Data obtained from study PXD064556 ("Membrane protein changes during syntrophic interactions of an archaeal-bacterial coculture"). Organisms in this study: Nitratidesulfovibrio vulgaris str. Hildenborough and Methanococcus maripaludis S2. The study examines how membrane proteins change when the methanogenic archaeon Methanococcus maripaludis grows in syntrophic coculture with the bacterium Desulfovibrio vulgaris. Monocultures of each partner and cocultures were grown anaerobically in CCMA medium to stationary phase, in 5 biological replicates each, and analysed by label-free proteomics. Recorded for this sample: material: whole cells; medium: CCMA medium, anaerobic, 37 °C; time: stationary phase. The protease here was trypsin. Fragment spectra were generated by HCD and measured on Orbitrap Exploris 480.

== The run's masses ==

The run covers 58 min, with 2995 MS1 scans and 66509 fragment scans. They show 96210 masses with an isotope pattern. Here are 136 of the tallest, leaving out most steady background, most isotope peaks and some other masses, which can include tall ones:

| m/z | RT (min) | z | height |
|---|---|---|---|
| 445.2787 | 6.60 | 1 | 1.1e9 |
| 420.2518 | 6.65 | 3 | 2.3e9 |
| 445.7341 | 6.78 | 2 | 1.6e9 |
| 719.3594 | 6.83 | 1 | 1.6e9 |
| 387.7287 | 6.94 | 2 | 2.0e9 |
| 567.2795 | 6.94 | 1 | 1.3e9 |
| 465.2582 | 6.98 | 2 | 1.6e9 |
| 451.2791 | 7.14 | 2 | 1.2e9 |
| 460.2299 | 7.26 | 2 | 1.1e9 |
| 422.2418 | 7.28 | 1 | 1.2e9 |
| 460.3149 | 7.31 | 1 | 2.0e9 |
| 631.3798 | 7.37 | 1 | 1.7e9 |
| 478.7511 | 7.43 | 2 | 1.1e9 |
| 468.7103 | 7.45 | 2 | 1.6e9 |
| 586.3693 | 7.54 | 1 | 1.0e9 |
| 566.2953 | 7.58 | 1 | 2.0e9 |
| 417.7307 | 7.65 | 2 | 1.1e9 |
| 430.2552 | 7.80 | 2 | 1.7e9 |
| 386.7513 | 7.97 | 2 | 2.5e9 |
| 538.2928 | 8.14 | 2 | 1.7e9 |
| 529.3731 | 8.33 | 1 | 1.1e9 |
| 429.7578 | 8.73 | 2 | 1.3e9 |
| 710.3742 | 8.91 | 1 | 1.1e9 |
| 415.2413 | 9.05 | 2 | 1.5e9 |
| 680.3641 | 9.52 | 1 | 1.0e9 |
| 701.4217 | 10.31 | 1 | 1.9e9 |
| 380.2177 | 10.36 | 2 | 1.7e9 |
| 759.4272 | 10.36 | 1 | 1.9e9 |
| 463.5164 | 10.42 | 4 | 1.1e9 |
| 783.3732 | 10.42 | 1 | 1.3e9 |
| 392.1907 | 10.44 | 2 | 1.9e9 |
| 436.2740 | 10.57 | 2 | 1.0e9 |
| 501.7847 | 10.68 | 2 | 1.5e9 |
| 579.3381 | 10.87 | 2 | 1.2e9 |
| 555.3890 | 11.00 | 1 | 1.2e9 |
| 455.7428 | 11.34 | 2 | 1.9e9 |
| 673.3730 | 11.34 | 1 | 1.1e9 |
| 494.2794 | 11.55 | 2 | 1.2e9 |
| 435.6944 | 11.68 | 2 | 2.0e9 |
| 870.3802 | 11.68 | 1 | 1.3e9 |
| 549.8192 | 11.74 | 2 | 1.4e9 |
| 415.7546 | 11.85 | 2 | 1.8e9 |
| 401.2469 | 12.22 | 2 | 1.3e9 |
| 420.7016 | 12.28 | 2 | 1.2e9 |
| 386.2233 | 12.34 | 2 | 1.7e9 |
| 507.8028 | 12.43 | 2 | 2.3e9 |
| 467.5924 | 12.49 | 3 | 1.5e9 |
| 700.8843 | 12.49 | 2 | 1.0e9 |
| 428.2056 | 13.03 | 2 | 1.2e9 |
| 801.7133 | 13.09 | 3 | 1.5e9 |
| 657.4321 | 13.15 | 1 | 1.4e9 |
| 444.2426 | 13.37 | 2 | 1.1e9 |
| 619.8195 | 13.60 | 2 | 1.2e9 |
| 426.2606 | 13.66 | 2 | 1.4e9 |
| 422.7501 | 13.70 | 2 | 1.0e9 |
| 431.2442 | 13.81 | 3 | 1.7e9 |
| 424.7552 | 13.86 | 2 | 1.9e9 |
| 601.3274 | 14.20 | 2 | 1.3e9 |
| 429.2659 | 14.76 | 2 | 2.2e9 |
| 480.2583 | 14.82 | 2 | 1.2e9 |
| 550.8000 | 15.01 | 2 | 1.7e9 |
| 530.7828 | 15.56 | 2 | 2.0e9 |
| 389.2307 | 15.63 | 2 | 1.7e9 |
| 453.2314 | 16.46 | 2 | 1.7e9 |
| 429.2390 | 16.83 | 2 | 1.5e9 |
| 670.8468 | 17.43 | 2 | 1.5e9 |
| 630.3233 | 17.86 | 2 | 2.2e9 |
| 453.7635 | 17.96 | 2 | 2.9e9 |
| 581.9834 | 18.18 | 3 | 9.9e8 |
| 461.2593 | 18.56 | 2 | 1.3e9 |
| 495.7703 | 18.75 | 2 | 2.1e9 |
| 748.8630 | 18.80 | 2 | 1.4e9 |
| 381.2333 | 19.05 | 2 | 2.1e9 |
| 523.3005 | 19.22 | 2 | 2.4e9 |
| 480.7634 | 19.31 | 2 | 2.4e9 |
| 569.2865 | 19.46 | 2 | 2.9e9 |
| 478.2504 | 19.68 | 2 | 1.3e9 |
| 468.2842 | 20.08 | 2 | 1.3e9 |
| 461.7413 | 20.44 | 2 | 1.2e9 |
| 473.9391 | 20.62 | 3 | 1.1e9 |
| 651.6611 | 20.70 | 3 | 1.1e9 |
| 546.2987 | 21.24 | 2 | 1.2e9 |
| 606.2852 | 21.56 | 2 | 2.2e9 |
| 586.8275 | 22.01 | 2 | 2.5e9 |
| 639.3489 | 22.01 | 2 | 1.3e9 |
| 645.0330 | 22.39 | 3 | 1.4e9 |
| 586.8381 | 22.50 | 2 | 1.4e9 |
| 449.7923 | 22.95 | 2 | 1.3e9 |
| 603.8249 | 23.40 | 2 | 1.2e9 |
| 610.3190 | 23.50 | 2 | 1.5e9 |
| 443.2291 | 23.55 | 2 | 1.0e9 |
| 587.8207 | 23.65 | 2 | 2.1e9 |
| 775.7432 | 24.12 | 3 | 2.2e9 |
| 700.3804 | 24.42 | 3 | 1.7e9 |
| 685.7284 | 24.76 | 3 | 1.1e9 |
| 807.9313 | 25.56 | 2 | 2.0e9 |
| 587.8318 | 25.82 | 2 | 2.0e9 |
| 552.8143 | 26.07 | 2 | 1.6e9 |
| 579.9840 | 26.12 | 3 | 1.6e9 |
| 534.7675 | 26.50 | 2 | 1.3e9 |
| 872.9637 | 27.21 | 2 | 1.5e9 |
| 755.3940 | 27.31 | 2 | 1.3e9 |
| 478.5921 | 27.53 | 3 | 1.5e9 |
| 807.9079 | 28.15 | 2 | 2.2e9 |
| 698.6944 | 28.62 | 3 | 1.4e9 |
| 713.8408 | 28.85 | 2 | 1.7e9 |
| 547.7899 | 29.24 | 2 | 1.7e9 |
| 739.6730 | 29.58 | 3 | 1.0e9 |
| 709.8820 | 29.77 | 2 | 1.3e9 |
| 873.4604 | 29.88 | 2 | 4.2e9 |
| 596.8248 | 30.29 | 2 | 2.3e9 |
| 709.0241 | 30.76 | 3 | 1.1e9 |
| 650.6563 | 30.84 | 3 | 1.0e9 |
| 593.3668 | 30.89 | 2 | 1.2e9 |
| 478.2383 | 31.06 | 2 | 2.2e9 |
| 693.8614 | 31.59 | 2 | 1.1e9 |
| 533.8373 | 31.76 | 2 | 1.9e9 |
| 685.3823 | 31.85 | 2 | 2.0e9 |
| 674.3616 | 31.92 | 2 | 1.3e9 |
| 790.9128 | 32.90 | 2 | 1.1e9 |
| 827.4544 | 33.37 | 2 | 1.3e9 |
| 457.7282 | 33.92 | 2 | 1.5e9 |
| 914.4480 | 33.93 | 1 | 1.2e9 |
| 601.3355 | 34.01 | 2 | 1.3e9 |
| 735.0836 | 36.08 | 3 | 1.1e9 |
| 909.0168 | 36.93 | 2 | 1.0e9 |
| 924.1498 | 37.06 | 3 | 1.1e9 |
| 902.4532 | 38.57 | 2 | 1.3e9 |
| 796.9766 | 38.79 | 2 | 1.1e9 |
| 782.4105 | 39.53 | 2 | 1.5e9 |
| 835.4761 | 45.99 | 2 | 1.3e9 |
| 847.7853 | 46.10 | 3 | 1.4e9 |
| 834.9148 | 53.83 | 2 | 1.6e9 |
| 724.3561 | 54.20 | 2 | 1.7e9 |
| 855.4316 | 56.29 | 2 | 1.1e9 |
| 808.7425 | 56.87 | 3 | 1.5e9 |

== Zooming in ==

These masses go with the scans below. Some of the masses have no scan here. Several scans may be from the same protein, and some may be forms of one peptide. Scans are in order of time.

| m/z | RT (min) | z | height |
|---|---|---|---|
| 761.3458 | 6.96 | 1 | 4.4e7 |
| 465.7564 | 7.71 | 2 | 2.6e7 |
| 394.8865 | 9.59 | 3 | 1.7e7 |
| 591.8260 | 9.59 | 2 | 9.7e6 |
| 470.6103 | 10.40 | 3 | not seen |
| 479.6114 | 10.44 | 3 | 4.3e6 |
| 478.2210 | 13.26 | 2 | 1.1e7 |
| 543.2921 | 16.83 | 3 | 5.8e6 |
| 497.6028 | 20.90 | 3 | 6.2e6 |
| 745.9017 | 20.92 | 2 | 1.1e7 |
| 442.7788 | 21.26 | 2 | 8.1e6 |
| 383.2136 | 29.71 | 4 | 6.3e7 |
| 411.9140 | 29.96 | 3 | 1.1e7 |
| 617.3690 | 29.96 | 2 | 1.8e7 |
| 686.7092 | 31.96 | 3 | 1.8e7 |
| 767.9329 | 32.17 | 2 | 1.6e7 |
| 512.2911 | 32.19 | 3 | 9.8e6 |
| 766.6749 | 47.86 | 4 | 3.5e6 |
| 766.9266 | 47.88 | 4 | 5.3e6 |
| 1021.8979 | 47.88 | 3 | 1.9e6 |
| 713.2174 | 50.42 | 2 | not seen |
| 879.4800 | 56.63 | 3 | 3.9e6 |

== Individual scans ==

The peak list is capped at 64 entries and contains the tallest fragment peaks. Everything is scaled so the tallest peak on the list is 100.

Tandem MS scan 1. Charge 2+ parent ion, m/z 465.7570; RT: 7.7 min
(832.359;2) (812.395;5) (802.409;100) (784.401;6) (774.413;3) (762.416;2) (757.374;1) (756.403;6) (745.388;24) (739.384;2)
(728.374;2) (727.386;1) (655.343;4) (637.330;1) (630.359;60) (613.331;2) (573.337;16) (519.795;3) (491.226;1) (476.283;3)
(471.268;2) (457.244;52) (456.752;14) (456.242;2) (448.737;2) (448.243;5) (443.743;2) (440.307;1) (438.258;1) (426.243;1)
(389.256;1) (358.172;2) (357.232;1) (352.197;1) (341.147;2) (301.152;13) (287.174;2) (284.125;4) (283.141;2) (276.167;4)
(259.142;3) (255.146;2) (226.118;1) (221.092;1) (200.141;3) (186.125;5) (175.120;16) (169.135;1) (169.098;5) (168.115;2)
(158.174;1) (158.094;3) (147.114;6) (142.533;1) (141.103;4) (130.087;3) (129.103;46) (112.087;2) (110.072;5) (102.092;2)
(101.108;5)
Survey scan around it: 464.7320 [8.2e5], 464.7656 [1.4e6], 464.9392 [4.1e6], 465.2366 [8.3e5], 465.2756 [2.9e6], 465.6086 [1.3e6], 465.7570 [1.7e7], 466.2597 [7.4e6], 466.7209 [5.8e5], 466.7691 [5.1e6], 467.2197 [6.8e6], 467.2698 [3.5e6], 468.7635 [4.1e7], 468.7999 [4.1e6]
Candidates: {"KGDGPSITR": "99%"}
Protein: ATP-dependent Clp protease ATP-binding subunit ClpX (clpX, Q72CE7, Nitratidesulfovibrio vulgaris)
Fragment ions: 101.108 [a1] | 112.087 [Imm-R-NH3] | 158.094 [y1-NH3] | 168.115 [b2-H2O] | 169.098 [b2-NH3] | 175.120 [y1] | 186.125 [b2] | 259.142 [y2-NH3] | 276.167 [y2] | 283.141 [b3-H2O] | 284.125 [b3-NH3] | 287.174 [y5 2+] | 301.152 [b3] | 341.147 [b4-NH3] | 358.172 [b4] | 389.256 [y3] | 456.752 [precursor-H2O 2+] | 457.244 [precursor-NH3 2+] | 476.283 [y4] | 573.337 [y5] | 613.331 [y6-NH3] | 630.359 [y6] | 637.330 [b7-H2O] | 655.343 [b7] | 745.388 [y7] | 784.401 [y8-H2O] | 802.409 [y8]

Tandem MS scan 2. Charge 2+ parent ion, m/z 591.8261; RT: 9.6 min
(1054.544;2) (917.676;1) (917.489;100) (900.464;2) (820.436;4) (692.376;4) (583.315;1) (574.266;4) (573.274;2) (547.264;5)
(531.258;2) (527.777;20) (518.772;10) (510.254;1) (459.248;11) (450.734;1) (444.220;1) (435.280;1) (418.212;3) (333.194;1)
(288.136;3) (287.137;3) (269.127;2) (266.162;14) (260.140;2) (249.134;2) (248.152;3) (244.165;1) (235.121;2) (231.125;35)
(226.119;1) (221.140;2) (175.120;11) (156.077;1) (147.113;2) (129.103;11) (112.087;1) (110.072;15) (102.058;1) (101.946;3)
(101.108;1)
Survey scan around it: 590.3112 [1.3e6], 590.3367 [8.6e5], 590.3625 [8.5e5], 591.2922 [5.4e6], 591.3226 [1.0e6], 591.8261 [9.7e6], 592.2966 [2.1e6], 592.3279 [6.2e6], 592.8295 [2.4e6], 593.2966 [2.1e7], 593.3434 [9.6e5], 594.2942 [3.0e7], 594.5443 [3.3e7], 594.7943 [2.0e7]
Candidates: {"KHPQQEFIR": "99%"}
Protein: ATP-dependent Clp protease ATP-binding subunit ClpX (clpX, Q72CE7, Nitratidesulfovibrio vulgaris)
Fragment ions: 101.108 [a1] | 110.072 [Imm-H] | 112.087 [Imm-R-NH3] | 175.120 [y1] | 226.119 [int(PQ)] | 235.121 [int(HP)] | 248.152 [b2-H2O] | 249.134 [b2-NH3] | 266.162 [b2] | 450.734 [y7-NH3 2+] | 459.248 [y7 2+] | 518.772 [y8-H2O 2+] | 527.777 [y8 2+] | 583.315 [precursor-NH3 2+] | 692.376 [y5] | 820.436 [y6] | 900.464 [y7-NH3] | 917.489 [y7] | 1054.544 [y8]

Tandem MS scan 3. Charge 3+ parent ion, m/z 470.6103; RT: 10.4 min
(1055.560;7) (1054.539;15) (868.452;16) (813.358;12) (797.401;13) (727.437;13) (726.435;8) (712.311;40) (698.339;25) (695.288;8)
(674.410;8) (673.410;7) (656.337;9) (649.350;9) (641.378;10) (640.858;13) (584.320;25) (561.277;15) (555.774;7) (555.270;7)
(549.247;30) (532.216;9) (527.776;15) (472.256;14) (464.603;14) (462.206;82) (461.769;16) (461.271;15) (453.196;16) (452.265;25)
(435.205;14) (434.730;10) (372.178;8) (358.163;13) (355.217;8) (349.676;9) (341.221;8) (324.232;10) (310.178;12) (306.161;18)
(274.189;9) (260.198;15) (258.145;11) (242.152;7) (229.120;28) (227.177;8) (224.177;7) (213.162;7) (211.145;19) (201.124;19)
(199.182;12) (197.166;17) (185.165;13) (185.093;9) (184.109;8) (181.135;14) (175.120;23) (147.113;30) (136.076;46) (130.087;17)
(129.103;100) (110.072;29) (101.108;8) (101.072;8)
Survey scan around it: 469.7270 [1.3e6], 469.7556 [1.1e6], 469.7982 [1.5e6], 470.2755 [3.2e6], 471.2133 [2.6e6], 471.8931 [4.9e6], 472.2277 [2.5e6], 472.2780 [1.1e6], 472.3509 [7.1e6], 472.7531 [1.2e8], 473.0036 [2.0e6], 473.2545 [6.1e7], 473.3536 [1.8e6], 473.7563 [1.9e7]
Candidates: {"KILSVAVHNHYK with an M+1 precursor": "99%"}
Protein: ATP-dependent Clp protease ATP-binding subunit ClpX (clpX, Q72CE7, Nitratidesulfovibrio vulgaris)
Fragment ions: 101.108 [a1] | 110.072 [Imm-H] | 129.103 [y1-H2O] | 130.087 [y1-NH3] | 136.076 [Imm-Y] | 147.113 [y1] | 224.177 [b2-H2O] | 258.145 [int(SVA)] | 310.178 [y2] | 349.676 [y5 2+] | 434.730 [y7 2+] | 464.603 [precursor-NH3 3+] | 527.776 [y9 2+] | 561.277 [y4] | 584.320 [y10 2+] | 640.858 [y11 2+] | 698.339 [y5] | 797.401 [y6] | 868.452 [y7] | 1054.539 [y9]

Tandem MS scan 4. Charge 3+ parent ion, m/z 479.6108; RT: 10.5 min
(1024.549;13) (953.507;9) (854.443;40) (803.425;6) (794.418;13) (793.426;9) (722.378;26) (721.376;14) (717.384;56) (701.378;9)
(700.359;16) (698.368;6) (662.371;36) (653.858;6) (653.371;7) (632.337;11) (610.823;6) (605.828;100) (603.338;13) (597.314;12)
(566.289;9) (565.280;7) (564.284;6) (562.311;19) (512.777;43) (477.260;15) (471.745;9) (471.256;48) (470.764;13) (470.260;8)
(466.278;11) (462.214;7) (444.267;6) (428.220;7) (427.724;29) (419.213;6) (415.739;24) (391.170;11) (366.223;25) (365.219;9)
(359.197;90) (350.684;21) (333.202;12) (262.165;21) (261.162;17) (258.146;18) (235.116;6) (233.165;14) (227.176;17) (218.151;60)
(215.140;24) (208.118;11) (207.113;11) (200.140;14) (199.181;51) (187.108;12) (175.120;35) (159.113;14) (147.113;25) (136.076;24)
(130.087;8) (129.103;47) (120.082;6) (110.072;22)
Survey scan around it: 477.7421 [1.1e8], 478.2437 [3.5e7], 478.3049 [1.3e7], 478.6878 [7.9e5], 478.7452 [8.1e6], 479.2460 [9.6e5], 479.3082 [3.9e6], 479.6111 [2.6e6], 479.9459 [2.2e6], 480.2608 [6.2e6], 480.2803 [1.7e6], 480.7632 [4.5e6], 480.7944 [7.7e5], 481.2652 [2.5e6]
Candidates: {"ILSVAVHNHYKR": "99%"}
Protein: ATP-dependent Clp protease ATP-binding subunit ClpX (clpX, Q72CE7, Nitratidesulfovibrio vulgaris)
Fragment ions: 110.072 [Imm-H] | 136.076 [Imm-Y] | 159.113 [int(SV-CO)] | 175.120 [y1] | 187.108 [int(SV)] | 199.181 [a2] | 227.176 [b2] | 258.146 [int(SVA)] | 350.684 [y5-NH3 2+] | 359.197 [y5 2+] | 419.213 [y6-NH3 2+] | 427.724 [y6 2+] | 466.278 [y3] | 477.260 [y7 2+] | 512.777 [y8 2+] | 562.311 [y9 2+] | 597.314 [y10-NH3 2+] | 603.338 [y4] | 605.828 [y10 2+] | 653.371 [y11-H2O 2+] | 653.858 [y11-NH3 2+] | 662.371 [y11 2+] | 700.359 [y5-NH3] | 717.384 [y5] | 854.443 [y6] | 953.507 [y7] | 1024.549 [y8]

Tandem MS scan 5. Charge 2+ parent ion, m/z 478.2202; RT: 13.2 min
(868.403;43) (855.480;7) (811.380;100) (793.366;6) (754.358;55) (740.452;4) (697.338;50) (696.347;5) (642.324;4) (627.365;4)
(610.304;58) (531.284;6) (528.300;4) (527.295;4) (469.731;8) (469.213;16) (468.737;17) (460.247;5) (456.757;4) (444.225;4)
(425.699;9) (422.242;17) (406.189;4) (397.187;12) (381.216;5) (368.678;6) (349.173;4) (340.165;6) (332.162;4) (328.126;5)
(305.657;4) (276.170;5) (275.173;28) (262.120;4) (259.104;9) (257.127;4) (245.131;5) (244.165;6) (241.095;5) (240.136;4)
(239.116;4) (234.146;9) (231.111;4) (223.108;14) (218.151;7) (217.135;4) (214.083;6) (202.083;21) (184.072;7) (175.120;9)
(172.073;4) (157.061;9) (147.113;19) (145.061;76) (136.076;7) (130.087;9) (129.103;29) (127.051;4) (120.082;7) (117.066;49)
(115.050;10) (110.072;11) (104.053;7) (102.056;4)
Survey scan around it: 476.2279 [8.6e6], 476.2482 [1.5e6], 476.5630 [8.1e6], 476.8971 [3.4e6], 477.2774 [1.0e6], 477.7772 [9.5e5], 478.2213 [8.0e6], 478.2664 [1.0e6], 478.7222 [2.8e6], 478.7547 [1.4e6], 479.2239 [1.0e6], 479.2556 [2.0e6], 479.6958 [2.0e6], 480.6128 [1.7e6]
Candidates: {"SGGGSMGFGAK": "99%"}
Protein: ATP-dependent Clp protease ATP-binding subunit ClpX (clpX, Q72CE7, Nitratidesulfovibrio vulgaris)
Fragment ions: 104.053 [Imm-M] | 115.050 [int(GG)] | 117.066 [a2] | 120.082 [Imm-F] | 127.051 [b2-H2O] | 129.103 [y1-H2O] | 130.087 [y1-NH3] | 145.061 [b2] | 147.113 [y1] | 172.073 [int(GGG)] | 184.072 [b3-H2O] | 202.083 [b3] | 218.151 [y2] | 231.111 [a4] | 240.136 [y5 2+] | 241.095 [b4-H2O] | 259.104 [b4] | 262.120 [int(GFG)] | 275.173 [y3] | 305.657 [y6 2+] | 328.126 [b5-H2O] | 340.165 [y7-H2O 2+] | 349.173 [y7 2+] | 368.678 [y8-H2O 2+] | 397.187 [y9-H2O 2+] | 406.189 [y9 2+] | 422.242 [y4] | 425.699 [y10-H2O 2+] | 469.213 [precursor-H2O 2+] | 610.304 [y6] | 697.338 [y7] | 754.358 [y8] | 793.366 [y9-H2O] | 811.380 [y9] | 868.403 [y10]

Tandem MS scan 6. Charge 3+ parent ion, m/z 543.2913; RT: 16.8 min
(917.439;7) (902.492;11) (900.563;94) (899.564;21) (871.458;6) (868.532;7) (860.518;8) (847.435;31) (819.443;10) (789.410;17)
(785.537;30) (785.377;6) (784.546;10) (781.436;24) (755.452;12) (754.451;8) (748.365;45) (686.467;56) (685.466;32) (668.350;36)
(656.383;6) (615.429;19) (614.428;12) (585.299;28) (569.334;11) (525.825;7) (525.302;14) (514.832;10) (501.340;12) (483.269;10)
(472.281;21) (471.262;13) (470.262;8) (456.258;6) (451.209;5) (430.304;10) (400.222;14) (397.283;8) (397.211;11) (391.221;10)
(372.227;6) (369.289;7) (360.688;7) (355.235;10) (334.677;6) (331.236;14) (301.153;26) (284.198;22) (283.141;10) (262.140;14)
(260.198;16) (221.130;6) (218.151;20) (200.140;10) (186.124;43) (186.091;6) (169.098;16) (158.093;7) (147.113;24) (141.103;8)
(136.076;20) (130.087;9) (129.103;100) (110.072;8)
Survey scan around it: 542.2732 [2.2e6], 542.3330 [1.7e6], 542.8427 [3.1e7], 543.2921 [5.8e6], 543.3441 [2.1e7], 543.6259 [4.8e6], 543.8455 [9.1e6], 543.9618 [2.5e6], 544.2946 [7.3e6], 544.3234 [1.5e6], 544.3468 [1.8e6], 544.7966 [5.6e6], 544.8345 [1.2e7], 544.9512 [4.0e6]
Candidates: {"ARLDEYVIGQHQAK": "99%"}
Protein: ATP-dependent Clp protease ATP-binding subunit ClpX (clpX, Q72CE7, Nitratidesulfovibrio vulgaris)
Fragment ions: 110.072 [Imm-H] | 129.103 [y1-H2O] | 130.087 [y1-NH3] | 136.076 [Imm-Y] | 147.113 [y1] | 200.140 [y2-H2O] | 218.151 [y2] | 334.677 [y6 2+] | 391.221 [y7 2+] | 451.209 [int(GQHQ)] | 456.258 [b4] | 483.269 [y4] | 585.299 [b5] | 668.350 [y6] | 748.365 [b6] | 781.436 [y7] | 819.443 [a7] | 847.435 [b7]
Probably mixed in: GKDVAIAVIAK [z=2] - 186.124 [b2] | 301.153 [b3] | 331.236 [y3] | 400.222 [b4] | 430.304 [y4] | 501.340 [y5] | 614.428 [y6] | 685.466 [y7] | 754.451 [b8] | 899.564 [y9]

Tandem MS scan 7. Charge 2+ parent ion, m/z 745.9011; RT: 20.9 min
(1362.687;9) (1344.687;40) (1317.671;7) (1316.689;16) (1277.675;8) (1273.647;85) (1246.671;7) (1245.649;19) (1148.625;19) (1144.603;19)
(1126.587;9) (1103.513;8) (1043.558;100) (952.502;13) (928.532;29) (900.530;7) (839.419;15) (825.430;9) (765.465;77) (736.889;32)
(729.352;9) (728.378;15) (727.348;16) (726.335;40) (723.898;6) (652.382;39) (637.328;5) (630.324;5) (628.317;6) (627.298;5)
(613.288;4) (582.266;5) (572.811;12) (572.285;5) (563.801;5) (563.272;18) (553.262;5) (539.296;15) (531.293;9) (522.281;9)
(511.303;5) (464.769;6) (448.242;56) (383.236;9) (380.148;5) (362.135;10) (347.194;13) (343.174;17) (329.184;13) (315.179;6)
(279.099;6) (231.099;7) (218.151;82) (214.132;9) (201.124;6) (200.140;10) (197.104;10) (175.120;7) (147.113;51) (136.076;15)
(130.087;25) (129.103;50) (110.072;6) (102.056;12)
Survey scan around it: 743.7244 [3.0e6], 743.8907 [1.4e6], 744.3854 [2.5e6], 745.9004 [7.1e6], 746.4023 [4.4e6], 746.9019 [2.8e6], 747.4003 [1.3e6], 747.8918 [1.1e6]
Candidates: {"GREPVLIYDTEAK": "99%"}
Protein: ATP-dependent Clp protease ATP-binding subunit ClpX (clpX, Q72CE7, Nitratidesulfovibrio vulgaris)
Fragment ions: 102.056 [Imm-E] | 129.103 [y1-H2O] | 130.087 [y1-NH3] | 136.076 [Imm-Y] | 147.113 [y1] | 197.104 [b2-NH3] | 200.140 [y2-H2O] | 201.124 [y2-NH3] | 214.132 [b2] | 218.151 [y2] | 231.099 [int(TE)] | 279.099 [int(YD)] | 315.179 [a3] | 329.184 [y3-H2O] | 343.174 [b3] | 347.194 [y3] | 362.135 [int(YDT-H2O)] | 380.148 [int(YDT)] | 383.236 [b7 2+] | 448.242 [y4] | 464.769 [b8 2+] | 511.303 [a5] | 522.281 [b9 2+] | 539.296 [b5] | 563.272 [y5] | 563.801 [b10-H2O 2+] | 572.811 [b10 2+] | 628.317 [b11-H2O 2+] | 637.328 [b11 2+] | 652.382 [b6] | 726.335 [y6] | 736.889 [precursor-H2O 2+] | 765.465 [b7] | 839.419 [y7] | 900.530 [a8] | 928.532 [b8] | 952.502 [y8] | 1043.558 [b9] | 1126.587 [b10-H2O] | 1144.603 [b10] | 1148.625 [y10] | 1245.649 [a11] | 1273.647 [b11] | 1277.675 [y11] | 1316.689 [a12] | 1344.687 [b12]

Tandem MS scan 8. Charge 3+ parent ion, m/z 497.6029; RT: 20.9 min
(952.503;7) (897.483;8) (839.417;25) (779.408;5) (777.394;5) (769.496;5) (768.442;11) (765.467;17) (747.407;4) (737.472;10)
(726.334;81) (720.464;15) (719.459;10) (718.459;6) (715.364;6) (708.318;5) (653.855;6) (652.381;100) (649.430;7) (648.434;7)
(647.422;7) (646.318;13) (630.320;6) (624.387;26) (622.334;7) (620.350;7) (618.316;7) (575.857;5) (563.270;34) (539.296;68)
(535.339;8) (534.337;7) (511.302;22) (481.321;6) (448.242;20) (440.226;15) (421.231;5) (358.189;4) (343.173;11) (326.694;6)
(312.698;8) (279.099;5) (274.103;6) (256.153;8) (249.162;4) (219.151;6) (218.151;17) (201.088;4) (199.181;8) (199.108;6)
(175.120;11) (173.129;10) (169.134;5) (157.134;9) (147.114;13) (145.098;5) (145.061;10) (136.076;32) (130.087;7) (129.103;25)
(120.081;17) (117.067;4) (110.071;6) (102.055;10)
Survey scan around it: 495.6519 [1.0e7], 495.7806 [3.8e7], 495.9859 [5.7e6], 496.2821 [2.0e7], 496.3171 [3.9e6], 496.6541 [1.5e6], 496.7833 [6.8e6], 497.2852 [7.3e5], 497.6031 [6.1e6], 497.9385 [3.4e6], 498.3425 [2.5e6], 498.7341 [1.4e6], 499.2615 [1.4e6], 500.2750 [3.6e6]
Same neutral mass as scan 7, in a different charge state and at about the same time. Recurring here: scan 7's b7, y1, y2, y4, y5, y6, y7 and y8.
Candidates: {"GREPVLIYDTEAK": "99%"}
Protein: ATP-dependent Clp protease ATP-binding subunit ClpX (clpX, Q72CE7, Nitratidesulfovibrio vulgaris)
Fragment ions: 102.055 [Imm-E] | 129.103 [y1-H2O] | 130.087 [y1-NH3] | 136.076 [Imm-Y] | 147.114 [y1] | 201.088 [int(EA)] | 218.151 [y2] | 279.099 [int(YD)] | 326.694 [b6 2+] | 343.173 [b3] | 440.226 [b4] | 448.242 [y4] | 511.302 [a5] | 539.296 [b5] | 563.270 [y5] | 624.387 [a6] | 652.381 [b6] | 708.318 [y6-H2O] | 726.334 [y6] | 737.472 [a7] | 765.467 [b7] | 839.417 [y7] | 952.503 [y8]

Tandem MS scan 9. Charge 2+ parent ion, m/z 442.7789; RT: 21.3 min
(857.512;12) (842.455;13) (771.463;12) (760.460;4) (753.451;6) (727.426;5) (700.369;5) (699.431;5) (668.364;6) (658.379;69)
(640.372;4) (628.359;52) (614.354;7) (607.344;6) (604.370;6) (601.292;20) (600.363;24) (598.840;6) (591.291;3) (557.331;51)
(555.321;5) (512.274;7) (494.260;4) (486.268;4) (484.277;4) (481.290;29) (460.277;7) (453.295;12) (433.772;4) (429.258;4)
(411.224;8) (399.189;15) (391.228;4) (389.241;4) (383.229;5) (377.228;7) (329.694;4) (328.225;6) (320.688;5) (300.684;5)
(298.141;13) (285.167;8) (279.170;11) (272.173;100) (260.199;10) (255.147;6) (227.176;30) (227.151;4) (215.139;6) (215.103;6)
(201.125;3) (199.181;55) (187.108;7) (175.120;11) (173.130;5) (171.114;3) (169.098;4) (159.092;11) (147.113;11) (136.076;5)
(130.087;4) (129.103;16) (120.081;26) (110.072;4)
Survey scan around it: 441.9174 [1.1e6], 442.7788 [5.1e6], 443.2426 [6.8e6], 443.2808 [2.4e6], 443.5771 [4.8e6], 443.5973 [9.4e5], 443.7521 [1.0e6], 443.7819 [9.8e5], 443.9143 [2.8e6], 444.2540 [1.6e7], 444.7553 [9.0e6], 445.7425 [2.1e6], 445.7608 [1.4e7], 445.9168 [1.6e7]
Candidates: {"LLTPAEIK": "99%"}
Protein: ATP-dependent Clp protease ATP-binding subunit ClpX (clpX, Q72CE7, Nitratidesulfovibrio vulgaris)
Fragment ions: 129.103 [y1-H2O] | 130.087 [y1-NH3] | 147.113 [y1] | 199.181 [a2] | 227.176 [b2] | 260.199 [y2] | 279.170 [y5 2+] | 298.141 [int(PAE)] | 320.688 [y6-H2O 2+] | 328.225 [b3] | 329.694 [y6 2+] | 377.228 [y7-H2O 2+] | 383.229 [int(LTPA)] | 389.241 [y3] | 399.189 [int(TPAE)] | 411.224 [int(PAEI)] | 433.772 [precursor-H2O 2+] | 460.277 [y4] | 557.331 [y5] | 607.344 [b6-H2O] | 640.372 [y6-H2O] | 658.379 [y6] | 753.451 [y7-H2O] | 771.463 [y7]
Probably mixed in: GARPVFVDVDPR [z=3] - 175.120 [y1] | 272.173 [y2] | 285.167 [b3] | 481.290 [b5] | 486.268 [y4] | 601.292 [y5] | 628.359 [b6] | 700.369 [y6] | 727.426 [b7] | 842.455 [b8]

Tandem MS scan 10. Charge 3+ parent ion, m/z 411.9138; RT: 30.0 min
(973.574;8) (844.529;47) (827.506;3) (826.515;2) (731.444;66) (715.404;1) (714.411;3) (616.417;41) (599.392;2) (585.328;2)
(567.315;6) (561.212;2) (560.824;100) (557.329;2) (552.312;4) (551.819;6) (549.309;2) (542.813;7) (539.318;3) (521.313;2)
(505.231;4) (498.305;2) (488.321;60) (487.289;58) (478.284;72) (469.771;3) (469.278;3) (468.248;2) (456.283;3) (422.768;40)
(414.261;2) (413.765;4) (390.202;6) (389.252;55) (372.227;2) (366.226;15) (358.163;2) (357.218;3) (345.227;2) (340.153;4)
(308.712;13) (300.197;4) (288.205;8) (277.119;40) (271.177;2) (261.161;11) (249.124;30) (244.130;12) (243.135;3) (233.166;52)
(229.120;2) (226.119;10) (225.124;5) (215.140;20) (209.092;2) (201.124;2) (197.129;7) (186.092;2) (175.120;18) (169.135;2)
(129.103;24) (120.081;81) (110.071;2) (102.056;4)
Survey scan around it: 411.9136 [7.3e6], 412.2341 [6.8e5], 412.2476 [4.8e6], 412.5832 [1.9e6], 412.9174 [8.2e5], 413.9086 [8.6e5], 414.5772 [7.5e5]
Candidates: {"LFELDKVTLR": "99%"}
Protein: ATP-dependent Clp protease ATP-binding subunit ClpX (clpX, Q72CE7, Nitratidesulfovibrio vulgaris)
Fragment ions: 102.056 [Imm-E] | 120.081 [Imm-F] | 175.120 [y1] | 197.129 [int(TL-H2O)] | 201.124 [int(VT)] | 215.140 [int(TL)] | 225.124 [int(EL-H2O)] | 229.120 [int(LD)] | 233.166 [a2] | 243.135 [int(EL)] | 244.130 [int(DK)] | 249.124 [int(FE-CO)] | 261.161 [b2] | 271.177 [y2-NH3] | 277.119 [int(FE)] | 288.205 [y2] | 300.197 [y5-NH3 2+] | 308.712 [y5 2+] | 340.153 [int(ELD-H2O)] | 357.218 [y6-H2O 2+] | 358.163 [int(ELD)] | 366.226 [y6 2+] | 372.227 [y3-NH3] | 389.252 [y3] | 390.202 [b3] | 413.765 [y7-H2O 2+] | 422.768 [y7 2+] | 456.283 [int(LDKV)] | 478.284 [y8-H2O 2+] | 487.289 [y8 2+] | 488.321 [y4] | 505.231 [int(FELD)] | 551.819 [y9-H2O 2+] | 552.312 [y9-NH3 2+] | 560.824 [y9 2+] | 599.392 [y5-NH3] | 616.417 [y5] | 714.411 [y6-NH3] | 731.444 [y6] | 826.515 [y7-H2O] | 827.506 [y7-NH3] | 844.529 [y7] | 973.574 [y8]

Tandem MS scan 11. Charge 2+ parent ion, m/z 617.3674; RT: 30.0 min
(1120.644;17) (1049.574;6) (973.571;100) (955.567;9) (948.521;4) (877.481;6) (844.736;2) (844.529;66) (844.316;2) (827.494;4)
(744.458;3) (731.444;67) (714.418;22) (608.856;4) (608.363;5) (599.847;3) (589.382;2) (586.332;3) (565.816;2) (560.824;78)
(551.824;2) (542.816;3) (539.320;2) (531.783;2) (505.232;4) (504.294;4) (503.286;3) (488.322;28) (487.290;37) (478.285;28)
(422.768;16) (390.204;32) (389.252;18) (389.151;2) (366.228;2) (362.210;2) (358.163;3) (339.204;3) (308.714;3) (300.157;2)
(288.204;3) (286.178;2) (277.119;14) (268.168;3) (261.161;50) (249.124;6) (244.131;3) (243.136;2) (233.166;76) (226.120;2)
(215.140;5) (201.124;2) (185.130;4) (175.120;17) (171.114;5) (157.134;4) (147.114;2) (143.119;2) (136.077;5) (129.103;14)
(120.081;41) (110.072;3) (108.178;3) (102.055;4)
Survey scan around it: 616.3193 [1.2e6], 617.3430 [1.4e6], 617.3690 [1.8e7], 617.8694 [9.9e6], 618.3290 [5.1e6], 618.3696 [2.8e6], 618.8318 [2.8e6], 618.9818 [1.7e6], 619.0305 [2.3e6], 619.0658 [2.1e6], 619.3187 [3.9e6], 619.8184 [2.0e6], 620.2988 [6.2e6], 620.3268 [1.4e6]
The same neutral mass as scan 10, at another charge and at about the same time. Shared peaks include scan 10's y5 2+, y6, y6 2+, y7, y7 2+, y8, y8 2+ and y9 2+.
Candidates: {"LFELDKVTLR": "99%"}
Protein: ATP-dependent Clp protease ATP-binding subunit ClpX (clpX, Q72CE7, Nitratidesulfovibrio vulgaris)
Fragment ions: 102.055 [Imm-E] | 120.081 [Imm-F] | 175.120 [y1] | 201.124 [int(VT)] | 215.140 [int(TL)] | 233.166 [a2] | 243.136 [int(EL)] | 244.131 [int(DK)] | 249.124 [int(FE-CO)] | 261.161 [b2] | 277.119 [int(FE)] | 288.204 [y2] | 308.714 [y5 2+] | 358.163 [int(ELD)] | 362.210 [a3] | 366.228 [y6 2+] | 389.252 [y3] | 390.204 [b3] | 422.768 [y7 2+] | 478.285 [y8-H2O 2+] | 487.290 [y8 2+] | 488.322 [y4] | 503.286 [b4] | 505.232 [int(FELD)] | 551.824 [y9-H2O 2+] | 560.824 [y9 2+] | 608.363 [precursor-H2O 2+] | 608.856 [precursor-NH3 2+] | 714.418 [y6-NH3] | 731.444 [y6] | 827.494 [y7-NH3] | 844.529 [y7] | 955.567 [y8-H2O] | 973.571 [y8] | 1120.644 [y9]

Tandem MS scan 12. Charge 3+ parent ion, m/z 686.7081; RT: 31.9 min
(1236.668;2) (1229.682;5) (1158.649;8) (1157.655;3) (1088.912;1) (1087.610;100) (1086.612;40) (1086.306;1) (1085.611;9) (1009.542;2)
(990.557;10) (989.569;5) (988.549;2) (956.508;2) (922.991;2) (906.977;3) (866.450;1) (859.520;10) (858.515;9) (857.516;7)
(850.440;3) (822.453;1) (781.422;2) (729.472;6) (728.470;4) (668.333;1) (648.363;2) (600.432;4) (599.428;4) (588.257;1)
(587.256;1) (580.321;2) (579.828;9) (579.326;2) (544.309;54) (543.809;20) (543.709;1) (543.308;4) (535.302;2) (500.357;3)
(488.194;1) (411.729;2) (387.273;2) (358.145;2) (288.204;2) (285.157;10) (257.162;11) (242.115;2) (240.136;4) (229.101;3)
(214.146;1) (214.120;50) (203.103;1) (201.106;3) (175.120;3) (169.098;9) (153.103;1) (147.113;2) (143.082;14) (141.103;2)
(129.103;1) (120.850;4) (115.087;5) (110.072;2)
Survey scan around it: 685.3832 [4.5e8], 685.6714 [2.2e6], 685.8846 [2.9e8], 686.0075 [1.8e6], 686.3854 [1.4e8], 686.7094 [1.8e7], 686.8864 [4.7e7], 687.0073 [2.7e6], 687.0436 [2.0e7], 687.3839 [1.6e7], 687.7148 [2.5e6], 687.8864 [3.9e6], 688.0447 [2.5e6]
Candidates: {"DRPLGELLDQVHPNDLVK": "90%"}
Protein: ATP-dependent Clp protease ATP-binding subunit ClpX (clpX, Q72CE7, Nitratidesulfovibrio vulgaris)
Fragment ions: 110.072 [Imm-H] | 129.103 [y1-H2O] | 147.113 [y1] | 411.729 [y7 2+] | 648.363 [y17 3+] | 668.333 [b6] | 781.422 [b7] | 822.453 [y7] | 850.440 [b15 2+] | 906.977 [b16 2+] | 956.508 [b17 2+] | 1009.542 [b9] | 1236.668 [b11]
Probably mixed in: AAAAPMEEVIVLR [z=2] - 143.082 [b2] | 175.120 [y1] | 214.120 [b3] | 285.157 [b4] | 288.204 [y2] | 387.273 [y3] | 500.357 [y4] | 599.428 [y5] | 728.470 [y6] | 857.516 [y7] | 1085.611 [y9]

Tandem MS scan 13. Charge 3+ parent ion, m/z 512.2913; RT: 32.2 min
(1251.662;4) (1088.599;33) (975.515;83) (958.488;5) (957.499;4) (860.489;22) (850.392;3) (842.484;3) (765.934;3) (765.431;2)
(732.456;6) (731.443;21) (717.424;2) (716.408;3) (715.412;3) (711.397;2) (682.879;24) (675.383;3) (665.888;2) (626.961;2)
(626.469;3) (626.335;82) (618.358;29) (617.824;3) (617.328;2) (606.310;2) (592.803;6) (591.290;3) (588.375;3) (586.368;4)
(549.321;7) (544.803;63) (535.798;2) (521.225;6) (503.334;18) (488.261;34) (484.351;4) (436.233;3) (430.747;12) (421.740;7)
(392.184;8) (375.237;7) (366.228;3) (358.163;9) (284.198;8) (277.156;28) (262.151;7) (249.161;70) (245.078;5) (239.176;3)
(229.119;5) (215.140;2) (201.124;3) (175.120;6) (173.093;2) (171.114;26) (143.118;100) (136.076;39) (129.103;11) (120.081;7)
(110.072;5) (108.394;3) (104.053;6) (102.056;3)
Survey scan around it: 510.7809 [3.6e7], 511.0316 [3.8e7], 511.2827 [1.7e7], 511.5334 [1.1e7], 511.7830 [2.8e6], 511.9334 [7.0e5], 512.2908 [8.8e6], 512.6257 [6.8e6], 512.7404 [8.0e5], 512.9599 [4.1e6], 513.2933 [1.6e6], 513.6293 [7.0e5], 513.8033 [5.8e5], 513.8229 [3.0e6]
Candidates: {"GIIYIDEIDKISR": "99%"}
Protein: ATP-dependent Clp protease ATP-binding subunit ClpX (clpX, Q72CE7, Nitratidesulfovibrio vulgaris)
Fragment ions: 102.056 [Imm-E] | 136.076 [Imm-Y] | 143.118 [a2] | 171.114 [b2] | 175.120 [y1] | 201.124 [int(IS)] | 229.119 [int(ID)] | 245.078 [int(DE)] | 249.161 [int(IY-CO)] | 262.151 [y2] | 277.156 [int(IY)] | 284.198 [b3] | 358.163 [int(IDE)] | 366.228 [y6 2+] | 375.237 [y3] | 392.184 [int(YID)] | 421.740 [y7-H2O 2+] | 430.747 [y7 2+] | 488.261 [y8 2+] | 503.334 [y4] | 521.225 [int(YIDE)] | 535.798 [y9-H2O 2+] | 544.803 [y9 2+] | 617.328 [y10-H2O 2+] | 617.824 [y10-NH3 2+] | 618.358 [y5] | 626.335 [y10 2+] | 682.879 [y11 2+] | 731.443 [y6] | 842.484 [y7-H2O] | 860.489 [y7] | 957.499 [y8-H2O] | 958.488 [y8-NH3] | 975.515 [y8] | 1088.599 [y9] | 1251.662 [y10]

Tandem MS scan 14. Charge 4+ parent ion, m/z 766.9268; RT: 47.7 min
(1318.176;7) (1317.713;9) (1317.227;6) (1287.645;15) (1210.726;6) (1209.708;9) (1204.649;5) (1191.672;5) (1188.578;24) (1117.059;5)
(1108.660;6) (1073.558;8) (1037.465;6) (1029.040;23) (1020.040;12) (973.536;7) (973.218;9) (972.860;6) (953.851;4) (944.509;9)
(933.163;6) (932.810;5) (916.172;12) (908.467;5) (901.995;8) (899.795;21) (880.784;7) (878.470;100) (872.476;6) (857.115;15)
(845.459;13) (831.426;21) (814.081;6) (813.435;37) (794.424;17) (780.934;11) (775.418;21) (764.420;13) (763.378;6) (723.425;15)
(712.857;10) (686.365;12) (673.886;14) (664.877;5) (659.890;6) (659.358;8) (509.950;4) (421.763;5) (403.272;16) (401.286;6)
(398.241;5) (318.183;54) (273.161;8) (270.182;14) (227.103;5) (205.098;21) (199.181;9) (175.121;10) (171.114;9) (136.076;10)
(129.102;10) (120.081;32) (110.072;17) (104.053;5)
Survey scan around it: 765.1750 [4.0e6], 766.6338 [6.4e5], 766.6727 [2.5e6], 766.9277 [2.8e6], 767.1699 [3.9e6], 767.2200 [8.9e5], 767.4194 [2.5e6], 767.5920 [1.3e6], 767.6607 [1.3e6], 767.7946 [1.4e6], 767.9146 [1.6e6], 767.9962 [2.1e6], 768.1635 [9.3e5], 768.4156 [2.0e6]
Candidates: {"FGLIPEFIGRIPVVTHVDELGEEDLIR with an M+1 precursor": "99%"}
Protein: ATP-dependent Clp protease ATP-binding subunit ClpX (clpX, Q72CE7, Nitratidesulfovibrio vulgaris)
Fragment ions: 110.072 [Imm-H] | 120.081 [Imm-F] | 171.114 [int(GL)] | 175.121 [y1] | 205.098 [b2] | 227.103 [int(PE)] | 318.183 [b3] | 401.286 [y3] | 712.857 [y12 2+] | 763.378 [y13 2+] | 831.426 [y7] | 878.470 [y23 3+] | 916.172 [y24 3+] | 944.509 [y8] | 953.851 [y25 3+] | 972.860 [y26 3+] | 1073.558 [y9] | 1188.578 [y10] | 1287.645 [y11]

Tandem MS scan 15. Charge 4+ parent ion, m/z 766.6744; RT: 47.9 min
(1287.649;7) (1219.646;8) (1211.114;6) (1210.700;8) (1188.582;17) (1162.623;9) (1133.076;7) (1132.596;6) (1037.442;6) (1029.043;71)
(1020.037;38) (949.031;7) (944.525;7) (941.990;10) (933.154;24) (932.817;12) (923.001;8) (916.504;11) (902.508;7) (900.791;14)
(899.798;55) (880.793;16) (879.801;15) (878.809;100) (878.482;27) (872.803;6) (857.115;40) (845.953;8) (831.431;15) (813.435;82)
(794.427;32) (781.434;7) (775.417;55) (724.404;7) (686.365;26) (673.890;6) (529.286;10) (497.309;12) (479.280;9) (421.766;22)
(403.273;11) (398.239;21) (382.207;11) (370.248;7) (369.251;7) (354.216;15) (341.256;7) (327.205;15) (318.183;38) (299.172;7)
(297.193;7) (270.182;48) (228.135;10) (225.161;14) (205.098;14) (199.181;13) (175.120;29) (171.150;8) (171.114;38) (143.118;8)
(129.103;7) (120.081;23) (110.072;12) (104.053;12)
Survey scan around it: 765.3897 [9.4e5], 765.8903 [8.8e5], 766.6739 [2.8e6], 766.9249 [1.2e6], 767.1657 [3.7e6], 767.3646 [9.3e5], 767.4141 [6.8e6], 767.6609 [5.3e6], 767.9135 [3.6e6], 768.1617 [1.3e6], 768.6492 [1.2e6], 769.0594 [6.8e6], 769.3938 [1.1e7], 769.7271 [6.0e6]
Candidates: {"FGLIPEFIGRIPVVTHVDELGEEDLIR": "90%"}
Protein: ATP-dependent Clp protease ATP-binding subunit ClpX (clpX, Q72CE7, Nitratidesulfovibrio vulgaris)
Fragment ions: 110.072 [Imm-H] | 120.081 [Imm-F] | 175.120 [y1] | 205.098 [b2] | 318.183 [b3] | 831.431 [y7] | 878.482 [y23 3+] | 1188.582 [y10] | 1287.649 [y11]

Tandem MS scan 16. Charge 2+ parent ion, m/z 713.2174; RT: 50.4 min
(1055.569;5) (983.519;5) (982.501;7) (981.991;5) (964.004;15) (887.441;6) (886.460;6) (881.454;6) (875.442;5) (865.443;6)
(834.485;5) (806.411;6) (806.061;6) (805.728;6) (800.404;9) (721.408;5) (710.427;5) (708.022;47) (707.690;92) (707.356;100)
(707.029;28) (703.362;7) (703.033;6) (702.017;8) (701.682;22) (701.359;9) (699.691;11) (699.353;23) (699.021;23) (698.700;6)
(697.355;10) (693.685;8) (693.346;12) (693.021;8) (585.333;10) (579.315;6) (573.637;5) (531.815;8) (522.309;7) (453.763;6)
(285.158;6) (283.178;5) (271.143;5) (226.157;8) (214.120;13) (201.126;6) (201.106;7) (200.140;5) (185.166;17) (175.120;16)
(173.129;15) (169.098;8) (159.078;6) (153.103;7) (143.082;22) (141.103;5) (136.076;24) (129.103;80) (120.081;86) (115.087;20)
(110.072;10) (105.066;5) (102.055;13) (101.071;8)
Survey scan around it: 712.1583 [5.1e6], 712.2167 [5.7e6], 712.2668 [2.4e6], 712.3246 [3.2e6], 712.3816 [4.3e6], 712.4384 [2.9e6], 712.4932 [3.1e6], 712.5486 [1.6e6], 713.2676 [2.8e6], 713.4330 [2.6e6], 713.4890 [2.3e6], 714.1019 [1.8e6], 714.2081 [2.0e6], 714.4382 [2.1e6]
Candidates: no peptide assigned

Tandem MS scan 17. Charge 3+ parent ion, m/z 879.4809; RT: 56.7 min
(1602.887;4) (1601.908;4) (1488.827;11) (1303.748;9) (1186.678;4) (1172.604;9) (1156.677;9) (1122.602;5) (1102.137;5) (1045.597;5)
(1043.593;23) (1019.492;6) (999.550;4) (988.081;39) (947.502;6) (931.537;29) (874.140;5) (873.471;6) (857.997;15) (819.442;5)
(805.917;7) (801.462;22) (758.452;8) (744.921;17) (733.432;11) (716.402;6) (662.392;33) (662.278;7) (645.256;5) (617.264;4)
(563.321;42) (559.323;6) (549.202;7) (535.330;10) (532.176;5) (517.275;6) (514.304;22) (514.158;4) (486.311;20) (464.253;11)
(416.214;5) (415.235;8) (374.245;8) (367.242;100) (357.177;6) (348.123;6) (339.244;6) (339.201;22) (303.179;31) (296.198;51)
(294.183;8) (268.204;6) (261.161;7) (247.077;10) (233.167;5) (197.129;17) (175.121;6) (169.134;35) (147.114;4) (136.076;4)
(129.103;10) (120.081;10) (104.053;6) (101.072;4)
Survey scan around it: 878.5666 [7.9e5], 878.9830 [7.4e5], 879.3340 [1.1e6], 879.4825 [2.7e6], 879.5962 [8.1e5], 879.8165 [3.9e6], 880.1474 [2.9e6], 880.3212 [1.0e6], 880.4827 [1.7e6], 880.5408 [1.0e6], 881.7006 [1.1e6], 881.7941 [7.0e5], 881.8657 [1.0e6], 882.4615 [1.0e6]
Candidates: {"MDTSNILFILGGAFIGLDKIVDQR": "99%"}
Protein: ATP-dependent Clp protease ATP-binding subunit ClpX (clpX, Q72CE7, Nitratidesulfovibrio vulgaris)
Fragment ions: 101.072 [Imm-Q] | 104.053 [Imm-M] | 120.081 [Imm-F] | 175.121 [y1] | 247.077 [b2] | 303.179 [y2] | 348.123 [b3] | 374.245 [int(ILF)] | 416.214 [int(TSNI)] | 517.275 [y4] | 532.176 [b5-NH3] | 549.202 [b5] | 645.256 [b6-NH3] | 662.278 [b6] | 716.402 [y13 2+] | 744.921 [y14 2+] | 758.452 [y6] | 801.462 [y15 2+] | 857.997 [y16 2+] | 873.471 [y7] | 931.537 [y17 2+] | 988.081 [y18 2+] | 1043.593 [y9] | 1156.677 [y10] | 1186.678 [y22-H2O 2+] | 1303.748 [y11] | 1488.827 [y14] | 1601.908 [y15]

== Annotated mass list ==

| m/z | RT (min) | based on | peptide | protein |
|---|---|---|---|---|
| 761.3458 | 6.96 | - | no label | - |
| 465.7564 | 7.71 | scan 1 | KGDGPSITR | clpX |
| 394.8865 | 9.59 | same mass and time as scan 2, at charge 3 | KHPQQEFIR | clpX |
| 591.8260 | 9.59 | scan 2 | KHPQQEFIR | clpX |
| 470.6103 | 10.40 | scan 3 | KILSVAVHNHYK with an M+1 precursor | clpX |
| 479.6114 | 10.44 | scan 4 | ILSVAVHNHYKR | clpX |
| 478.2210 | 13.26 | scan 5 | SGGGSMGFGAK | clpX |
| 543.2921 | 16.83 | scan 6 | ARLDEYVIGQHQAK | clpX |
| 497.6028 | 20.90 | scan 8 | GREPVLIYDTEAK | clpX |
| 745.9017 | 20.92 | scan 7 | GREPVLIYDTEAK | clpX |
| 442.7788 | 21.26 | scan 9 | LLTPAEIK | clpX |
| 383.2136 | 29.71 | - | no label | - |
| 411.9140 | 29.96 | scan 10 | LFELDKVTLR | clpX |
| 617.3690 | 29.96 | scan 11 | LFELDKVTLR | clpX |
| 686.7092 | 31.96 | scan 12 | DRPLGELLDQVHPNDLVK | clpX |
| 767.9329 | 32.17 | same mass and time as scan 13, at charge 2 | GIIYIDEIDKISR | clpX |
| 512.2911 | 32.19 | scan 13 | GIIYIDEIDKISR | clpX |
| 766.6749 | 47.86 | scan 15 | FGLIPEFIGRIPVVTHVDELGEEDLIR | clpX |
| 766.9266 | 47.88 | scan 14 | FGLIPEFIGRIPVVTHVDELGEEDLIR with an M+1 precursor | clpX |
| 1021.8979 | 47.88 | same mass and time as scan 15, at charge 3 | FGLIPEFIGRIPVVTHVDELGEEDLIR | clpX |
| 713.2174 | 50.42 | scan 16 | no label | - |
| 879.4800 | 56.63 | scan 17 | MDTSNILFILGGAFIGLDKIVDQR | clpX |

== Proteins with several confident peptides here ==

- Scans 1, 2, 3, 4, 5, 6, 7, 8, 9, 10, 11, 12, 13, 14, 15 and 17: 13 peptides of ATP-dependent Clp protease ATP-binding subunit ClpX (clpX, Q72CE7, Nitratidesulfovibrio vulgaris). These scans cover residues 61-95, 177-198, 227-270, 276-320, 336-345 and 402-414 of its 417 residues.